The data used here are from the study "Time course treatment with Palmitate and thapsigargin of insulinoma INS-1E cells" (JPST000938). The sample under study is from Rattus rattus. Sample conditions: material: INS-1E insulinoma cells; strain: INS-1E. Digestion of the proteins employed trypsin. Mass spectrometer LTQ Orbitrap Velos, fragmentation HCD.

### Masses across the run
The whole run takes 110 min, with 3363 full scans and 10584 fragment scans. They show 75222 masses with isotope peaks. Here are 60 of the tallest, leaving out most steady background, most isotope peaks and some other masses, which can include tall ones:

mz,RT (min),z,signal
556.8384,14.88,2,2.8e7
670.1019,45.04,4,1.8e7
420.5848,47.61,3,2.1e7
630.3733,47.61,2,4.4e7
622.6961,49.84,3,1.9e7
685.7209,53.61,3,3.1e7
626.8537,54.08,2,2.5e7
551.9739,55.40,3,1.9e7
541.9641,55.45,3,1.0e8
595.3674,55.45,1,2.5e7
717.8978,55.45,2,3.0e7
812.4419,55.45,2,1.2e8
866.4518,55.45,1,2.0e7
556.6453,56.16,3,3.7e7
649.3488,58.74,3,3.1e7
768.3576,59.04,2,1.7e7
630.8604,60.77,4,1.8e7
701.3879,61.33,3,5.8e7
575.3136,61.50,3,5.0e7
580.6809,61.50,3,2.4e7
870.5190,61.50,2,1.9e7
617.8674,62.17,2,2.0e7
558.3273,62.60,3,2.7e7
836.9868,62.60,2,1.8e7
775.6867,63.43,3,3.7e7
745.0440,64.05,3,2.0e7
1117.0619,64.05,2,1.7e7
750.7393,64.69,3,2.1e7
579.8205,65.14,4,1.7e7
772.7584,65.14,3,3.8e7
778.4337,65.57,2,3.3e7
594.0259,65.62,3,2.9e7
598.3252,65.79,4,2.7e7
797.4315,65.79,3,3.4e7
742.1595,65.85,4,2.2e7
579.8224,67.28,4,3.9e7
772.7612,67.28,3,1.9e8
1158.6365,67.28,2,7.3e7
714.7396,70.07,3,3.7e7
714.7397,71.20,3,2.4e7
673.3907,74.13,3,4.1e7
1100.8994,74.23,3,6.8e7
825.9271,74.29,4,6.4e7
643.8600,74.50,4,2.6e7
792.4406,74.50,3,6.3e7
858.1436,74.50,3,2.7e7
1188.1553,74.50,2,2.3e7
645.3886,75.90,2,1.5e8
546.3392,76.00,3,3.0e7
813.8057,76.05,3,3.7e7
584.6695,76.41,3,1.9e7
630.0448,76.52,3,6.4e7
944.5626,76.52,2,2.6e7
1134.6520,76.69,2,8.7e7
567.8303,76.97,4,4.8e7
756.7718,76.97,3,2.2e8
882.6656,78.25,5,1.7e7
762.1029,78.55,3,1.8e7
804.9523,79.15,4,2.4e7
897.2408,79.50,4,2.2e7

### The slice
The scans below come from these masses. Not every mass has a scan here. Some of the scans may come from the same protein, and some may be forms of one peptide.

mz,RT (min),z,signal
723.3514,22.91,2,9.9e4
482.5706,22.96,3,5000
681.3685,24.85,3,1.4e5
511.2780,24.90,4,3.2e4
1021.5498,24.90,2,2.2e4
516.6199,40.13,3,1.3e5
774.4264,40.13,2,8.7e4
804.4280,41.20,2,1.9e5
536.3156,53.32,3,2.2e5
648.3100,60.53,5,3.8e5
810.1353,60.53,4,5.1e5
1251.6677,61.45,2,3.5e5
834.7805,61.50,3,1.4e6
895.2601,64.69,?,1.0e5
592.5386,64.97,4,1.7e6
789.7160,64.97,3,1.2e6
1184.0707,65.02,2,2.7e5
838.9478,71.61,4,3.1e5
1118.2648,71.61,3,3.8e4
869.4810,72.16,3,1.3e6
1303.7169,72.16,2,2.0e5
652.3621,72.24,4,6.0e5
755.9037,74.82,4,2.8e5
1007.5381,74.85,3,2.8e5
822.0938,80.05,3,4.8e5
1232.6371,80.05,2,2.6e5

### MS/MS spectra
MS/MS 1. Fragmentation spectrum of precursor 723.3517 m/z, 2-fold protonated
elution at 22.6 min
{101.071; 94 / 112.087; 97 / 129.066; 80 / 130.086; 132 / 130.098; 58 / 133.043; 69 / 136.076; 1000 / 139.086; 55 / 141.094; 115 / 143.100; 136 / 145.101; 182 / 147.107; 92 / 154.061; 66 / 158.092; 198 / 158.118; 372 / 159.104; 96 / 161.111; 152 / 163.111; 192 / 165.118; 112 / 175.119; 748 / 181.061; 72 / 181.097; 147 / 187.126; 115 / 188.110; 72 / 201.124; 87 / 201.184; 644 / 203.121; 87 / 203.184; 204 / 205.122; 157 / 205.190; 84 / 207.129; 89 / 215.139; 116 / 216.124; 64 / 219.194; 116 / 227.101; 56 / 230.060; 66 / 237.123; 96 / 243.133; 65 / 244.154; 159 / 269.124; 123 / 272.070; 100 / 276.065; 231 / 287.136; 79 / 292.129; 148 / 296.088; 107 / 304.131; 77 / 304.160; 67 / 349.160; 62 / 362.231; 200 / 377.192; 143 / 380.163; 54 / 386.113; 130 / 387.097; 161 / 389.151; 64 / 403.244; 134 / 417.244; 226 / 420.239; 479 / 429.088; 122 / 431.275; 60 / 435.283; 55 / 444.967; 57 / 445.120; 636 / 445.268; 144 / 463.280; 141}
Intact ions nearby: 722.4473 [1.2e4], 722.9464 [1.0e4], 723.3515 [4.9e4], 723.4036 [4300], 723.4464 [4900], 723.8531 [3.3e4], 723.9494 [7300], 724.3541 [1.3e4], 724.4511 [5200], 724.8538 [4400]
Match: (+304.21)-GTYQC(+57.02)DLER - 0.99
Source protein: A-kinase anchor protein 13 (Akap13, F1M3G7, Rattus norvegicus)
What each peak is: 101.071 [Q immonium], 112.087 [R-NH3 immonium], 133.043 [C(cam) immonium], 136.076 [Y immonium], 158.092 [y1-NH3], 175.119 [y1], 287.136 [y2-NH3], 304.160 [y2], 362.231 [b1], 389.151 [int C(+57.02)DL], 417.244 [y3], 435.283 [a2], 445.268 [b2-H2O], 463.280 [b2]

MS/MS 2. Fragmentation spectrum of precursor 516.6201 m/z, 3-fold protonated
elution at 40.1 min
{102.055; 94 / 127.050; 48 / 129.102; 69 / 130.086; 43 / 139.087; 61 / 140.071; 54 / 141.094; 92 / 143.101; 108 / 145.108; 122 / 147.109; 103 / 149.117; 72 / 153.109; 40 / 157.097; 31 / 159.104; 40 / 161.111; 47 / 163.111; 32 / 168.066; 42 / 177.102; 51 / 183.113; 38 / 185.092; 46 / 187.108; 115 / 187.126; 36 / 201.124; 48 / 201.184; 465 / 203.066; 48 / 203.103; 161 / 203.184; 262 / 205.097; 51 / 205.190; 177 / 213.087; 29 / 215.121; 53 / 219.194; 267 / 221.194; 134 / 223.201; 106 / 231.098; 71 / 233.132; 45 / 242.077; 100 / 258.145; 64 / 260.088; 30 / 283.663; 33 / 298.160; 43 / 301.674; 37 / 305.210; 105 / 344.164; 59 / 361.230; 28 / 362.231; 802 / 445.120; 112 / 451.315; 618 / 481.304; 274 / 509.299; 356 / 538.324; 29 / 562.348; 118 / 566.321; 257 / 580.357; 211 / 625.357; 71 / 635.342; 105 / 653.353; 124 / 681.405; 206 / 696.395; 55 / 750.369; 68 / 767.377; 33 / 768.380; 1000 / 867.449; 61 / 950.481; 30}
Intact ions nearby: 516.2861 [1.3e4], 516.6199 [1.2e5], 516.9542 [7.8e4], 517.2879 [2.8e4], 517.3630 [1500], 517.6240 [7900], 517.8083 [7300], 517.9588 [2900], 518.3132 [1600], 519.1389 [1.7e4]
Match: (+304.21)-GFGSDVTEK(+304.21) - 0.99
Source protein: ethanolamine kinase (Etnk1, A6IMX1, Rattus norvegicus)
What each peak is: 102.055 [E immonium], 177.102 [int FG-CO], 183.113 [int VT-H2O], 201.124 [int VT], 203.066 [int SD], 203.103 [int TE-CO], 205.097 [int FG], 213.087 [int TE-H2O], 231.098 [int TE], 242.077 [int GSD-H2O], 260.088 [int GSD], 305.210 [whole tag], 362.231 [b1], 451.315 [y1], 481.304 [a2], 509.299 [b2], 538.324 [a3], 562.348 [y2-H2O], 566.321 [b3], 580.357 [y2], 625.357 [a4], 635.342 [b4-H2O], 653.353 [b4], 681.405 [y3], 750.369 [b5-H2O], 768.380 [b5], 867.449 [b6], 950.481 [b7-H2O]

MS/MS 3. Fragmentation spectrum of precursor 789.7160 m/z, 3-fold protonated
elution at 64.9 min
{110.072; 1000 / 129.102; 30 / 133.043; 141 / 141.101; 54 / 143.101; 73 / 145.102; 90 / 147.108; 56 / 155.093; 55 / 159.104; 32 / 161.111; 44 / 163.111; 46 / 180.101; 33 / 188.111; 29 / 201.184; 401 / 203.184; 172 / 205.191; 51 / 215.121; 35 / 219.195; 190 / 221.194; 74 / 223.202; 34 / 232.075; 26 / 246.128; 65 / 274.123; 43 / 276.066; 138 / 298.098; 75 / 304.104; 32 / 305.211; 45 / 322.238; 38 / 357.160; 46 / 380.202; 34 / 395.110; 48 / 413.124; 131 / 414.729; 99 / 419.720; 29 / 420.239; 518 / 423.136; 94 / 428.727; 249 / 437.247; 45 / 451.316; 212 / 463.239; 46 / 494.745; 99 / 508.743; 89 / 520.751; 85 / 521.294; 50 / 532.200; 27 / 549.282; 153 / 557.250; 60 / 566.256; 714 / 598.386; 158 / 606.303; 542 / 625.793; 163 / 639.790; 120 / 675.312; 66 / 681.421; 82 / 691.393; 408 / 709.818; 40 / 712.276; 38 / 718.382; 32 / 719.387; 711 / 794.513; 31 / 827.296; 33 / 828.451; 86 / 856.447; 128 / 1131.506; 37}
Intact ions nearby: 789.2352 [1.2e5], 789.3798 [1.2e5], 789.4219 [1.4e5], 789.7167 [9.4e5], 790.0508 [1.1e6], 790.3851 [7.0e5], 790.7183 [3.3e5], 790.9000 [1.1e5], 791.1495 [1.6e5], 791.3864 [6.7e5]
Match: (+304.21)-DEGLHC(+57.02)DFAC(+57.02)LM(+15.99)FK(+304.21) - 0.99
Source protein: Ribonucleoside-diphosphate reductase subunit M2 (Rrm2l1, A0ABK0LYA4, Rattus norvegicus)
What each peak is: 110.072 [H immonium], 133.043 [C(cam) immonium], 232.075 [int AC(+57.02)], 246.128 [int C(+57.02)L-CO], 274.123 [int C(+57.02)L], 276.066 [int C(+57.02)D], 298.098 [int HC(+57.02)], 305.211 [whole tag], 413.124 [int HC(+57.02)D], 419.720 [b5-H2O²⁺], 420.239 [b1], 423.136 [int C(+57.02)DF], 428.727 [b5²⁺], 451.316 [y1], 508.743 [b6²⁺], 549.282 [b2], 557.250 [b7-H2O²⁺], 566.256 [b7²⁺], 598.386 [y2], 606.303 [b3], 639.790 [b8²⁺], 675.312 [b9²⁺], 681.421 [y3-CH4SO], 691.393 [a4], 719.387 [b4], 794.513 [y4-CH4SO], 828.451 [a5], 856.447 [b5], 1131.506 [b7]

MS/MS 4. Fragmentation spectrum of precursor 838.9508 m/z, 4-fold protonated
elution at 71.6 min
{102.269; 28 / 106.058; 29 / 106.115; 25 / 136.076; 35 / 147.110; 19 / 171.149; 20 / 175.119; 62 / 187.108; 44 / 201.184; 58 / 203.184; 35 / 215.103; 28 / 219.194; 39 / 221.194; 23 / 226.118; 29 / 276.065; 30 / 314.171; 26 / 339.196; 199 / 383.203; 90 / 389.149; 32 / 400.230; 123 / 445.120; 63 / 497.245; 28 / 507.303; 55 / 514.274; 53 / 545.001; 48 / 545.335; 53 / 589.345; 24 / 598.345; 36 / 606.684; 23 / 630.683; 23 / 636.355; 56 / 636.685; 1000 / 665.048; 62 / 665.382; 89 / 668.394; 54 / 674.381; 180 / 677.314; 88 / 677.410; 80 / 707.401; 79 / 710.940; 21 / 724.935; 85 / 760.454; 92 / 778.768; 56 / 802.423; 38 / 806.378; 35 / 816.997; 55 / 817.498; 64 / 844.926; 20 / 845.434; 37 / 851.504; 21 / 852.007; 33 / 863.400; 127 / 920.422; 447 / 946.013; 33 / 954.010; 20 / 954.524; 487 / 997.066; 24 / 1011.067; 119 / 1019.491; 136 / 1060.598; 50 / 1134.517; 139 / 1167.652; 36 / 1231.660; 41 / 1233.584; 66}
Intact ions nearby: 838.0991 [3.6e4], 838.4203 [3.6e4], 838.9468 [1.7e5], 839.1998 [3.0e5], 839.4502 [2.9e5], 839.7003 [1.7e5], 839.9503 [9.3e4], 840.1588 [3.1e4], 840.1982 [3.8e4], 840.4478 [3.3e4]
Match: (+304.21)-TRDPEK(+304.21)LALC(+57.02)DIVVDVGGEYNPQR - 0.99
Source protein: MYG1 exonuclease (Myg1, Q641W2, Rattus norvegicus)
What each peak is: 136.076 [Y immonium], 175.119 [y1], 187.108 [int VD-CO], 215.103 [int VD], 226.118 [int PQ], 276.065 [int C(+57.02)D], 314.171 [int VVD], 339.196 [b3²⁺], 383.203 [y3-NH3], 389.149 [int LC(+57.02)D], 400.230 [y3], 497.245 [y4-NH3], 507.303 [b8³⁺], 514.274 [y4], 545.001 [b9³⁺], 545.335 [b2-NH3], 598.345 [b10³⁺], 636.685 [b11³⁺], 668.394 [b6²⁺], 674.381 [b12³⁺], 707.401 [b13³⁺], 724.935 [b7²⁺], 760.454 [b8²⁺], 778.768 [b15³⁺], 806.378 [y6], 816.997 [b9²⁺], 817.498 [b9²⁺ 13C], 863.400 [y7], 920.422 [y8], 946.013 [b11-NH3²⁺], 954.524 [b11²⁺], 1011.067 [b12²⁺], 1019.491 [y9], 1060.598 [b13²⁺], 1134.517 [y10], 1167.652 [b15²⁺], 1233.584 [y11]

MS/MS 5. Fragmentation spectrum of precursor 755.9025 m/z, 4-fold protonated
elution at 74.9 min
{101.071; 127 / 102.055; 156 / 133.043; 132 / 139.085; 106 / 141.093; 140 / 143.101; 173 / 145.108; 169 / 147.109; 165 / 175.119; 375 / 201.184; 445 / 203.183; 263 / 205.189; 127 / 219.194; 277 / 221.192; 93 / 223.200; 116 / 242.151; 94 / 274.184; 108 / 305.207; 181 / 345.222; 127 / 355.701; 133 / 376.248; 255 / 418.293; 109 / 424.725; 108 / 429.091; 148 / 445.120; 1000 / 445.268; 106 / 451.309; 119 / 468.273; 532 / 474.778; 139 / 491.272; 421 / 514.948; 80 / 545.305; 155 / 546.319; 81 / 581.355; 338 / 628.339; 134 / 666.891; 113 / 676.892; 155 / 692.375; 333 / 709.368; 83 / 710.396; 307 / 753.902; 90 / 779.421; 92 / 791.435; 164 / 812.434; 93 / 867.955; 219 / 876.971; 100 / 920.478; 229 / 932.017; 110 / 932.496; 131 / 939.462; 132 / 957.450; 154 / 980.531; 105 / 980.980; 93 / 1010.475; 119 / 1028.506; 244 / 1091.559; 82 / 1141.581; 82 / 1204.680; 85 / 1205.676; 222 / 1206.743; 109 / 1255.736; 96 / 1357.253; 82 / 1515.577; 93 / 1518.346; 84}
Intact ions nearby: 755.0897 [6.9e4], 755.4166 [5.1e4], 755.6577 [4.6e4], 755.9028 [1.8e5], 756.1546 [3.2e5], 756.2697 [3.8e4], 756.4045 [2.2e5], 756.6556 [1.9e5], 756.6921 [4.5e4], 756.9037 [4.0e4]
Match: (+304.21)-YLEC(+57.02)SALQQDGVK(+304.21)EVFAEAVR - 0.99
Source protein: Rho-related GTP-binding protein RhoG (Rhog, Q32PX6, Rattus norvegicus)
What each peak is: 101.071 [Q immonium], 102.055 [E immonium], 133.043 [C(cam) immonium], 175.119 [y1], 274.184 [y2], 305.207 [whole tag], 345.222 [y3], 468.273 [b1], 545.305 [y5], 581.355 [b2], 676.892 [y9²⁺], 692.375 [y6], 710.396 [b3], 791.435 [y7], 812.434 [y12²⁺], 867.955 [y13-NH3²⁺], 920.478 [y8], 939.462 [b5-H2O], 957.450 [b5], 1010.475 [b6-H2O], 1028.506 [b6], 1141.581 [b7]

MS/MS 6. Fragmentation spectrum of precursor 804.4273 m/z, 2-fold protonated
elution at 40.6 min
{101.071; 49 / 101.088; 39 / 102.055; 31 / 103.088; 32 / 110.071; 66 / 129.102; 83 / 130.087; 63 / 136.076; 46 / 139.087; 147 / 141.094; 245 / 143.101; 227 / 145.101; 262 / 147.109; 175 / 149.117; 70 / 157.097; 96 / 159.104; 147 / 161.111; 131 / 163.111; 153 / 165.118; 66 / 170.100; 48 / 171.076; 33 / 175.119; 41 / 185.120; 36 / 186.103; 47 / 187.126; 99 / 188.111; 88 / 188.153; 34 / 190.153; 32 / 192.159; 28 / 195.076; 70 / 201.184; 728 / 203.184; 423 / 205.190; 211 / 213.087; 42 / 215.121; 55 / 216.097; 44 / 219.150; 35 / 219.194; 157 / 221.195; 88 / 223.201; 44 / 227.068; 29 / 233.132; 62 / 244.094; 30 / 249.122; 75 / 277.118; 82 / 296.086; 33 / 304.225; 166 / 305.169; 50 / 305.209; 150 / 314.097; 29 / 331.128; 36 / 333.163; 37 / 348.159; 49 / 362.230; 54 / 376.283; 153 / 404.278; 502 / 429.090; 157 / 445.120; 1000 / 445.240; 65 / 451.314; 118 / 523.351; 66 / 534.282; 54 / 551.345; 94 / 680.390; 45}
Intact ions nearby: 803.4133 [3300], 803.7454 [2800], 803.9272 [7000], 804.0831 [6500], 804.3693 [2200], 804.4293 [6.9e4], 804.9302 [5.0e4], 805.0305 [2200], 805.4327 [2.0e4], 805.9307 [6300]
Match: unknown

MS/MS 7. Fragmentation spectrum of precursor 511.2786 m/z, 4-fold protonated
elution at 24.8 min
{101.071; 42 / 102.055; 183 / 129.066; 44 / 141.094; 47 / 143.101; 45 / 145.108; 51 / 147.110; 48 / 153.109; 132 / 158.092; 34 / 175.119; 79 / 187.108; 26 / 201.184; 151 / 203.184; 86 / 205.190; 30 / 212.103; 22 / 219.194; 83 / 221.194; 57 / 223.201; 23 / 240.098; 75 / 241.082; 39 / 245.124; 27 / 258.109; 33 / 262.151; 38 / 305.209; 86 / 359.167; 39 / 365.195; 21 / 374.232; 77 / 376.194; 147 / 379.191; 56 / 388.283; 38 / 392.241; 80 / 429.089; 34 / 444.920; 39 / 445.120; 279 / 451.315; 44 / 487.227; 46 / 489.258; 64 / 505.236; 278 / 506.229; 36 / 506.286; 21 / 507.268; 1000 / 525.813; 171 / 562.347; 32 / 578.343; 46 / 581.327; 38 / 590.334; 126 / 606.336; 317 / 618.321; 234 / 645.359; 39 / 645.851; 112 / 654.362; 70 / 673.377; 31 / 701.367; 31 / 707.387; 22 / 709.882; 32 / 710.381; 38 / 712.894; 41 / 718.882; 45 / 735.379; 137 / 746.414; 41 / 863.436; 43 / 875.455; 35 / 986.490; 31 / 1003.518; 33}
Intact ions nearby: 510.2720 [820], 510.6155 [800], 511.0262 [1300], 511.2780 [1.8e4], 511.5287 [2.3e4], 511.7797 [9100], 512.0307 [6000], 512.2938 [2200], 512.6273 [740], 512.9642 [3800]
Match: (+304.21)-SDVEQEK(+304.21)IENSR - 0.99
Source protein: EH domain binding protein 1 (Ehbp1, F1LVX2, Rattus norvegicus)
What each peak is: 101.071 [Q immonium], 102.055 [E immonium], 158.092 [y1-NH3], 175.119 [y1], 240.098 [int EQ-H2O], 245.124 [y2-NH3], 258.109 [int EQ], 262.151 [y2], 305.209 [whole tag], 359.167 [y3-NH3], 376.194 [y3], 392.241 [b1], 487.227 [y4-H2O], 489.258 [b2-H2O], 505.236 [y4], 507.268 [b2], 525.813 [y6²⁺], 562.347 [int EK(+304.21)], 578.343 [a3], 581.327 [y7-H2O²⁺], 590.334 [y7²⁺], 606.336 [b3], 618.321 [y5], 645.359 [y8-H2O²⁺], 645.851 [y8-NH3²⁺], 654.362 [y8²⁺], 707.387 [a4], 709.882 [y9-H2O²⁺], 710.381 [y9-NH3²⁺], 712.894 [b7²⁺], 718.882 [y9²⁺], 735.379 [b4], 863.436 [b5]

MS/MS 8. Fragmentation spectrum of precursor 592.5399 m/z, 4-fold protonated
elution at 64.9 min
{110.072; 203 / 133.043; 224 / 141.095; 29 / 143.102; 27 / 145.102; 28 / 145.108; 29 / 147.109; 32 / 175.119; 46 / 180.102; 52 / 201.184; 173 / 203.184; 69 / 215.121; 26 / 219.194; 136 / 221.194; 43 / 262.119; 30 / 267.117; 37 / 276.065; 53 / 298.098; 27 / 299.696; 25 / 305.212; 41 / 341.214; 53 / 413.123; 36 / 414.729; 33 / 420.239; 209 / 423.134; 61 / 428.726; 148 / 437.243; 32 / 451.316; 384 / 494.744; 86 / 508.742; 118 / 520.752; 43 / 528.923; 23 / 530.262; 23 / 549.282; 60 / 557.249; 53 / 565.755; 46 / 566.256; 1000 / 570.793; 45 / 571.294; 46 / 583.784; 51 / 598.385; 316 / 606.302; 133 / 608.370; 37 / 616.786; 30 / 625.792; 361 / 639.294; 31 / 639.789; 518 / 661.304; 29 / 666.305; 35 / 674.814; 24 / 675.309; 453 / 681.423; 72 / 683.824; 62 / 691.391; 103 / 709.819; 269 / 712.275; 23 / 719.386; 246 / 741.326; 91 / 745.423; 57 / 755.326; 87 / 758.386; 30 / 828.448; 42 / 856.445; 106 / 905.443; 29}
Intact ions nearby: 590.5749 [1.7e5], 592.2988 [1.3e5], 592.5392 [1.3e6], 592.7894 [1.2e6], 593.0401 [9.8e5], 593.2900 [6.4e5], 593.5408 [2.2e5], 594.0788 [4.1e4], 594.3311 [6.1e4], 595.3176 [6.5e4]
The same neutral mass as scan 3, at another charge and at about the same time. The peaks in common include that scan's b5, b5²⁺, b6²⁺, b7²⁺, b8²⁺, b9²⁺, y1 and y2.
Match: (+304.21)-DEGLHC(+57.02)DFAC(+57.02)LM(+15.99)FK(+304.21) - 0.99
Source protein: Ribonucleoside-diphosphate reductase subunit M2 (Rrm2l1, A0ABK0LYA4, Rattus norvegicus)
What each peak is: 110.072 [H immonium], 133.043 [C(cam) immonium], 276.065 [int C(+57.02)D], 298.098 [int HC(+57.02)], 299.696 [y2²⁺], 305.212 [whole tag], 413.123 [int HC(+57.02)D], 420.239 [b1], 423.134 [int C(+57.02)DF], 428.726 [b5²⁺], 451.316 [y1], 508.742 [b6²⁺], 549.282 [b2], 557.249 [b7-H2O²⁺], 566.256 [b7²⁺], 598.385 [y2], 606.302 [b3], 639.789 [b8²⁺], 666.305 [b9-H2O²⁺], 675.309 [b9²⁺], 681.423 [y3-CH4SO], 691.391 [a4], 719.386 [b4], 745.423 [y3], 755.326 [b10²⁺], 828.448 [a5], 856.445 [b5]

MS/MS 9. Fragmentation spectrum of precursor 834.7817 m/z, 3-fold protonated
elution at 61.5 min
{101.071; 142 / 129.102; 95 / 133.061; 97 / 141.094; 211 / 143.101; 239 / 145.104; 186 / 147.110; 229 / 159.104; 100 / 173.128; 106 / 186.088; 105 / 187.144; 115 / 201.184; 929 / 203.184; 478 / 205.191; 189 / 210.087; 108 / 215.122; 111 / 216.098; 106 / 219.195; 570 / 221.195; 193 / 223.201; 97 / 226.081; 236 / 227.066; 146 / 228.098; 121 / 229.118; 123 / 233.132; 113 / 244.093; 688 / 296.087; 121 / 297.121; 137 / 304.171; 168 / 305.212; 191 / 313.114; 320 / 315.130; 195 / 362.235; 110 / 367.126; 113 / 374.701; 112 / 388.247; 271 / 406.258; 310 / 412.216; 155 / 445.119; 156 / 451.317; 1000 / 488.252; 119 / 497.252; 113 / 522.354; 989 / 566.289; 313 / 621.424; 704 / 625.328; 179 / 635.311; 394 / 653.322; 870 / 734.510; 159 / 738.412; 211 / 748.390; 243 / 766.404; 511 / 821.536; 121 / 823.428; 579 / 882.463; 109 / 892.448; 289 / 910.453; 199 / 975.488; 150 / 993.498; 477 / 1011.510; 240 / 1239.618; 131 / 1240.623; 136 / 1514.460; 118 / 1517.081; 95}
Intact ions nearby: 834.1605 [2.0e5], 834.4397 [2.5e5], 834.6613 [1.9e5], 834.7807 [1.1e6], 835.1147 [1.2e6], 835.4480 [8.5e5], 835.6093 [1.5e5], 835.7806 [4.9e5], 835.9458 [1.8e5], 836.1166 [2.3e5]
Match: (+304.21)-TC(+57.02)SIGSTIDQANESIVAK(+304.21) - 0.99
Source protein: Rac GTPase-activating protein 1 (Racgap1, B2GV02, Rattus norvegicus)
What each peak is: 101.071 [Q immonium], 186.088 [int AN], 216.098 [int DQ-CO], 229.118 [int ID], 244.093 [int DQ], 305.212 [whole tag], 315.130 [int DQA], 406.258 [b1], 451.317 [y1], 522.354 [y2], 566.289 [b2], 621.424 [y3], 625.328 [a3], 635.311 [b3-H2O], 653.322 [b3], 734.510 [y4], 738.412 [a4], 748.390 [b4-H2O], 766.404 [b4], 821.536 [y5], 823.428 [b5], 882.463 [a6], 892.448 [b6-H2O], 910.453 [b6], 993.498 [b7-H2O], 1011.510 [b7], 1239.618 [b9], 1240.623 [b9 13C]

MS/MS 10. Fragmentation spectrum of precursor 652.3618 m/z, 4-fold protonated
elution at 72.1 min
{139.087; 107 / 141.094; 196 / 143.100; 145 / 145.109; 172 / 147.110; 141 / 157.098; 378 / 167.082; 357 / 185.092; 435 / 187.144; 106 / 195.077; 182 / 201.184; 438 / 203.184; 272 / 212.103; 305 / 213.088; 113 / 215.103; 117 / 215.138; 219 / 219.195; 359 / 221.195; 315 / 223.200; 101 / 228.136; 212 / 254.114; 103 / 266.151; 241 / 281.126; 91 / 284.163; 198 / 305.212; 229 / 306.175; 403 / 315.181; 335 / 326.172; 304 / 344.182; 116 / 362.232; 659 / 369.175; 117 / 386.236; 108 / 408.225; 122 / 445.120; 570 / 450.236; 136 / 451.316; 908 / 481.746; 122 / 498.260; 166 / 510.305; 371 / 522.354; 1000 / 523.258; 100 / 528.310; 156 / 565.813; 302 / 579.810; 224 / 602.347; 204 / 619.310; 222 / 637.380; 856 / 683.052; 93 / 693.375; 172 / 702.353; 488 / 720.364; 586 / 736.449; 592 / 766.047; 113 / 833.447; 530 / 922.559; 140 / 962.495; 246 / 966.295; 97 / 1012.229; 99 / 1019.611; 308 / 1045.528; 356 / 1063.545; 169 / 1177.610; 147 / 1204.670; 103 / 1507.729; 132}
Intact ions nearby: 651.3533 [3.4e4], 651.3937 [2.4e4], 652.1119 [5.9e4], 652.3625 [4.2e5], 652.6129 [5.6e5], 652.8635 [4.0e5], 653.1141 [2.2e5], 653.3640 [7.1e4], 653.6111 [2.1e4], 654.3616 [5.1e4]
Match: (+304.21)-GPC(+57.02)TLETLINPSPSVVDAK(+304.21) - 0.99
Source protein: Ral GTPase-activating protein subunit alpha-2 (Ralgapa2, P86411, Rattus norvegicus)
What each peak is: 157.098 [int PS-CO], 167.082 [int PS-H2O], 185.092 [int PS], 187.144 [int TL-CO], 212.103 [int NP], 215.103 [int VD], 215.138 [int TL], 228.136 [int IN], 266.151 [int PSV-H2O], 284.163 [int PSV], 305.212 [whole tag], 326.172 [int TLE-H2O], 344.182 [int TLE], 362.232 [b1], 369.175 [int PSPS], 451.316 [y1], 498.260 [int PSVVD], 510.305 [y7²⁺], 522.354 [y2], 602.347 [y9²⁺], 619.310 [b3], 637.380 [y3], 702.353 [b4-H2O], 720.364 [b4], 736.449 [y4], 833.447 [b5], 922.559 [y6], 962.495 [b6], 1019.611 [y7], 1045.528 [b7-H2O], 1063.545 [b7]

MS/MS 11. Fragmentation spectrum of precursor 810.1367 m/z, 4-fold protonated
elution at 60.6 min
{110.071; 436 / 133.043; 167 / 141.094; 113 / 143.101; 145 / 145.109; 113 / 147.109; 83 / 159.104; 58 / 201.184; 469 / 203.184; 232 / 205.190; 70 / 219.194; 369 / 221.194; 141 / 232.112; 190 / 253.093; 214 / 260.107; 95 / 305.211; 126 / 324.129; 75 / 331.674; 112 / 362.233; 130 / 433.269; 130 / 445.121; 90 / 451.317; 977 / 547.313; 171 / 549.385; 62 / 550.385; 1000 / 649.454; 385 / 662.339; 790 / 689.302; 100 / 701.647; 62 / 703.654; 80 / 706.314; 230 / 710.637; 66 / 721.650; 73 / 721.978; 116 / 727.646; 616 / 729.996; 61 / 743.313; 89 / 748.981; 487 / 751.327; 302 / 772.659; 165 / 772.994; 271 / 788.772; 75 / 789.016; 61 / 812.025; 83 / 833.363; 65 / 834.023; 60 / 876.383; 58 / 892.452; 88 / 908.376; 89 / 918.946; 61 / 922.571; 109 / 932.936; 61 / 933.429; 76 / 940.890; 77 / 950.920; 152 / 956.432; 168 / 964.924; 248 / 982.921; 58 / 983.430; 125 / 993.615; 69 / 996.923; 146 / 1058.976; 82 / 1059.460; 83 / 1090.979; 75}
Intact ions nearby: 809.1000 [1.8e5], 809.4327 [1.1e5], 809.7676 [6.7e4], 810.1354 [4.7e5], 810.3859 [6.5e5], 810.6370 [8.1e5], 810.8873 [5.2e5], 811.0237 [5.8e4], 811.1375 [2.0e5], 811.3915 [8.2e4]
Match: (+304.21)-GANDFM(+15.99)C(+57.02)DEM(+15.99)ERSLHDALC(+57.02)VVK(+304.21) - 0.99
Source protein: T-complex protein 1 subunit alpha (Tcp1, P28480, Rattus norvegicus)
What each peak is: 110.071 [H immonium], 133.043 [C(cam) immonium], 232.112 [int C(+57.02)V-CO], 253.093 [int HD], 260.107 [int C(+57.02)V], 305.211 [whole tag], 324.129 [int HDA], 362.233 [b1], 433.269 [b2], 451.317 [y1], 547.313 [b3], 550.385 [y2], 649.454 [y3], 662.339 [b4], 710.637 [b15³⁺], 748.981 [b16³⁺], 772.659 [b17³⁺], 772.994 [b17³⁺ 13C], 892.452 [b6-CH4SO], 922.571 [y5], 996.923 [b14²⁺]

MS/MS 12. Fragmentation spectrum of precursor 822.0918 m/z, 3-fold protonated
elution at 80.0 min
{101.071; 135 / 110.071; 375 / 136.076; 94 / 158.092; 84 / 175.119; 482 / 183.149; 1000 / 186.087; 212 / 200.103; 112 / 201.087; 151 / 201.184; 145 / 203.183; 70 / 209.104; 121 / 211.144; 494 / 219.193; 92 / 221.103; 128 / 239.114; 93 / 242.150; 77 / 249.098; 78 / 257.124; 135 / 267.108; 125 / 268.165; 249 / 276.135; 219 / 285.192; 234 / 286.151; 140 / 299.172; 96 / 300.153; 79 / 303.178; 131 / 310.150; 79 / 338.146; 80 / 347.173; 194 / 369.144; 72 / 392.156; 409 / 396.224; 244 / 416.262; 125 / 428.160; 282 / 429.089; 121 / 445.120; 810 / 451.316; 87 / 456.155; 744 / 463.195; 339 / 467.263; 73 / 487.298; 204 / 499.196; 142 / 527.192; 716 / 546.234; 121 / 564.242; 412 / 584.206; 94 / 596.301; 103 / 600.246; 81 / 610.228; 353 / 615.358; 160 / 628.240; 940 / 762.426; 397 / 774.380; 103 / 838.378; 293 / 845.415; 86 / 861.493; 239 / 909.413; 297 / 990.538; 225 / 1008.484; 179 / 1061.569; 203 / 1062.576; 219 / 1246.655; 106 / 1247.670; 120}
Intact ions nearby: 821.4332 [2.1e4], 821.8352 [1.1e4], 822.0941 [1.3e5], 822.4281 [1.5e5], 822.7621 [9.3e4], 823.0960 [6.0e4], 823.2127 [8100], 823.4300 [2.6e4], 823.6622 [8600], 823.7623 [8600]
Match: (+42.01)-M(+15.99)EHATPLAVPLGQAEVFQALQR - 0.99
Source protein: THO complex subunit 6 homolog (Thoc6, Q6AY87, Rattus norvegicus)
What each peak is: 101.071 [Q immonium], 110.071 [H immonium], 158.092 [y1-NH3], 175.119 [y1], 183.149 [int PL-CO], 186.087 [int GQ], 200.103 [int QA], 201.087 [int AE], 209.104 [int HA], 211.144 [int PL], 239.114 [int EH-CO], 242.150 [int LQ], 249.098 [int EH-H2O], 257.124 [int GQA], 267.108 [int EH], 268.165 [int AVP], 276.135 [int FQ], 286.151 [y2-NH3], 299.172 [int LGQ], 300.153 [int AEV], 303.178 [y2], 310.150 [int HAT], 338.146 [int EHA], 347.173 [int FQA], 392.156 [b3-CH4SO], 396.224 [int PLGQ], 416.262 [y3], 428.160 [a3], 456.155 [b3], 463.195 [b4-CH4SO], 467.263 [int PLGQA], 487.298 [y4], 499.196 [a4], 527.192 [b4], 564.242 [b5-CH4SO], 596.301 [int PLGQAE], 600.246 [a5], 610.228 [b5-H2O], 615.358 [y5], 628.240 [b5], 762.426 [y6], 774.380 [b7-CH4SO], 838.378 [b7], 845.415 [b8-CH4SO], 861.493 [y7], 909.413 [b8], 990.538 [y8], 1008.484 [b9], 1061.569 [y9], 1062.576 [y9 13C], 1246.655 [y11], 1247.670 [y11 13C]

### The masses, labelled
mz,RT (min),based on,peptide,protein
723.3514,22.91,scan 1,(+304.21)-GTYQC(+57.02)DLER,Akap13
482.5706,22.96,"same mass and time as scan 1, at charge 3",(+304.21)-GTYQC(+57.02)DLER,Akap13
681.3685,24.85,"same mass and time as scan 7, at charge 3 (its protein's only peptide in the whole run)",(+304.21)-SDVEQEK(+304.21)IENSR,Ehbp1 (rests on one peptide)
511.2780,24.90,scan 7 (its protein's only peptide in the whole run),(+304.21)-SDVEQEK(+304.21)IENSR,Ehbp1 (rests on one peptide)
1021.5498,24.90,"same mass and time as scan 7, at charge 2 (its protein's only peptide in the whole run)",(+304.21)-SDVEQEK(+304.21)IENSR,Ehbp1 (rests on one peptide)
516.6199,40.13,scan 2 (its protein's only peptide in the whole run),(+304.21)-GFGSDVTEK(+304.21),Etnk1 (rests on one peptide)
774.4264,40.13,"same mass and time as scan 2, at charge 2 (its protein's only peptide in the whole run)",(+304.21)-GFGSDVTEK(+304.21),Etnk1 (rests on one peptide)
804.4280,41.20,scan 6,unassigned,-
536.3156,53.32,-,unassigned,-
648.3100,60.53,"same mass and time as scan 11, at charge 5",(+304.21)-GANDFM(+15.99)C(+57.02)DEM(+15.99)ERSLHDALC(+57.02)VVK(+304.21),Tcp1
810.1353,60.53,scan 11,(+304.21)-GANDFM(+15.99)C(+57.02)DEM(+15.99)ERSLHDALC(+57.02)VVK(+304.21),Tcp1
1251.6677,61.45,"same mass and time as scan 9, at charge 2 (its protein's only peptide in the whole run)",(+304.21)-TC(+57.02)SIGSTIDQANESIVAK(+304.21),Racgap1 (rests on one peptide)
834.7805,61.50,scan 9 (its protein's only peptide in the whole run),(+304.21)-TC(+57.02)SIGSTIDQANESIVAK(+304.21),Racgap1 (rests on one peptide)
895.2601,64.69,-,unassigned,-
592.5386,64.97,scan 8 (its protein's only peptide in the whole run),(+304.21)-DEGLHC(+57.02)DFAC(+57.02)LM(+15.99)FK(+304.21),Rrm2l1 (rests on one peptide)
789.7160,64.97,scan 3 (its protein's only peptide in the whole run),(+304.21)-DEGLHC(+57.02)DFAC(+57.02)LM(+15.99)FK(+304.21),Rrm2l1 (rests on one peptide)
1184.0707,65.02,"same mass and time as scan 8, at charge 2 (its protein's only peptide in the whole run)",(+304.21)-DEGLHC(+57.02)DFAC(+57.02)LM(+15.99)FK(+304.21),Rrm2l1 (rests on one peptide)
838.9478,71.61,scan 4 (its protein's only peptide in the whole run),(+304.21)-TRDPEK(+304.21)LALC(+57.02)DIVVDVGGEYNPQR,Myg1 (rests on one peptide)
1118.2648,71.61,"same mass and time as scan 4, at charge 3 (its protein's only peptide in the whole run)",(+304.21)-TRDPEK(+304.21)LALC(+57.02)DIVVDVGGEYNPQR,Myg1 (rests on one peptide)
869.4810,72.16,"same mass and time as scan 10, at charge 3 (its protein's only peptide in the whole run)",(+304.21)-GPC(+57.02)TLETLINPSPSVVDAK(+304.21),Ralgapa2 (rests on one peptide)
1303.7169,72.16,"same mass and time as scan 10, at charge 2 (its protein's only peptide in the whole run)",(+304.21)-GPC(+57.02)TLETLINPSPSVVDAK(+304.21),Ralgapa2 (rests on one peptide)
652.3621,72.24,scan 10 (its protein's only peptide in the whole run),(+304.21)-GPC(+57.02)TLETLINPSPSVVDAK(+304.21),Ralgapa2 (rests on one peptide)
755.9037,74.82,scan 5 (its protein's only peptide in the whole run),(+304.21)-YLEC(+57.02)SALQQDGVK(+304.21)EVFAEAVR,Rhog (rests on one peptide)
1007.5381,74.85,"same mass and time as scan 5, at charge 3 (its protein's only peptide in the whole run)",(+304.21)-YLEC(+57.02)SALQQDGVK(+304.21)EVFAEAVR,Rhog (rests on one peptide)
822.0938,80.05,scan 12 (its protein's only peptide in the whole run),(+42.01)-M(+15.99)EHATPLAVPLGQAEVFQALQR,Thoc6 (rests on one peptide)
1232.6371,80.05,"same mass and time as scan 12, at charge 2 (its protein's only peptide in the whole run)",(+42.01)-M(+15.99)EHATPLAVPLGQAEVFQALQR,Thoc6 (rests on one peptide)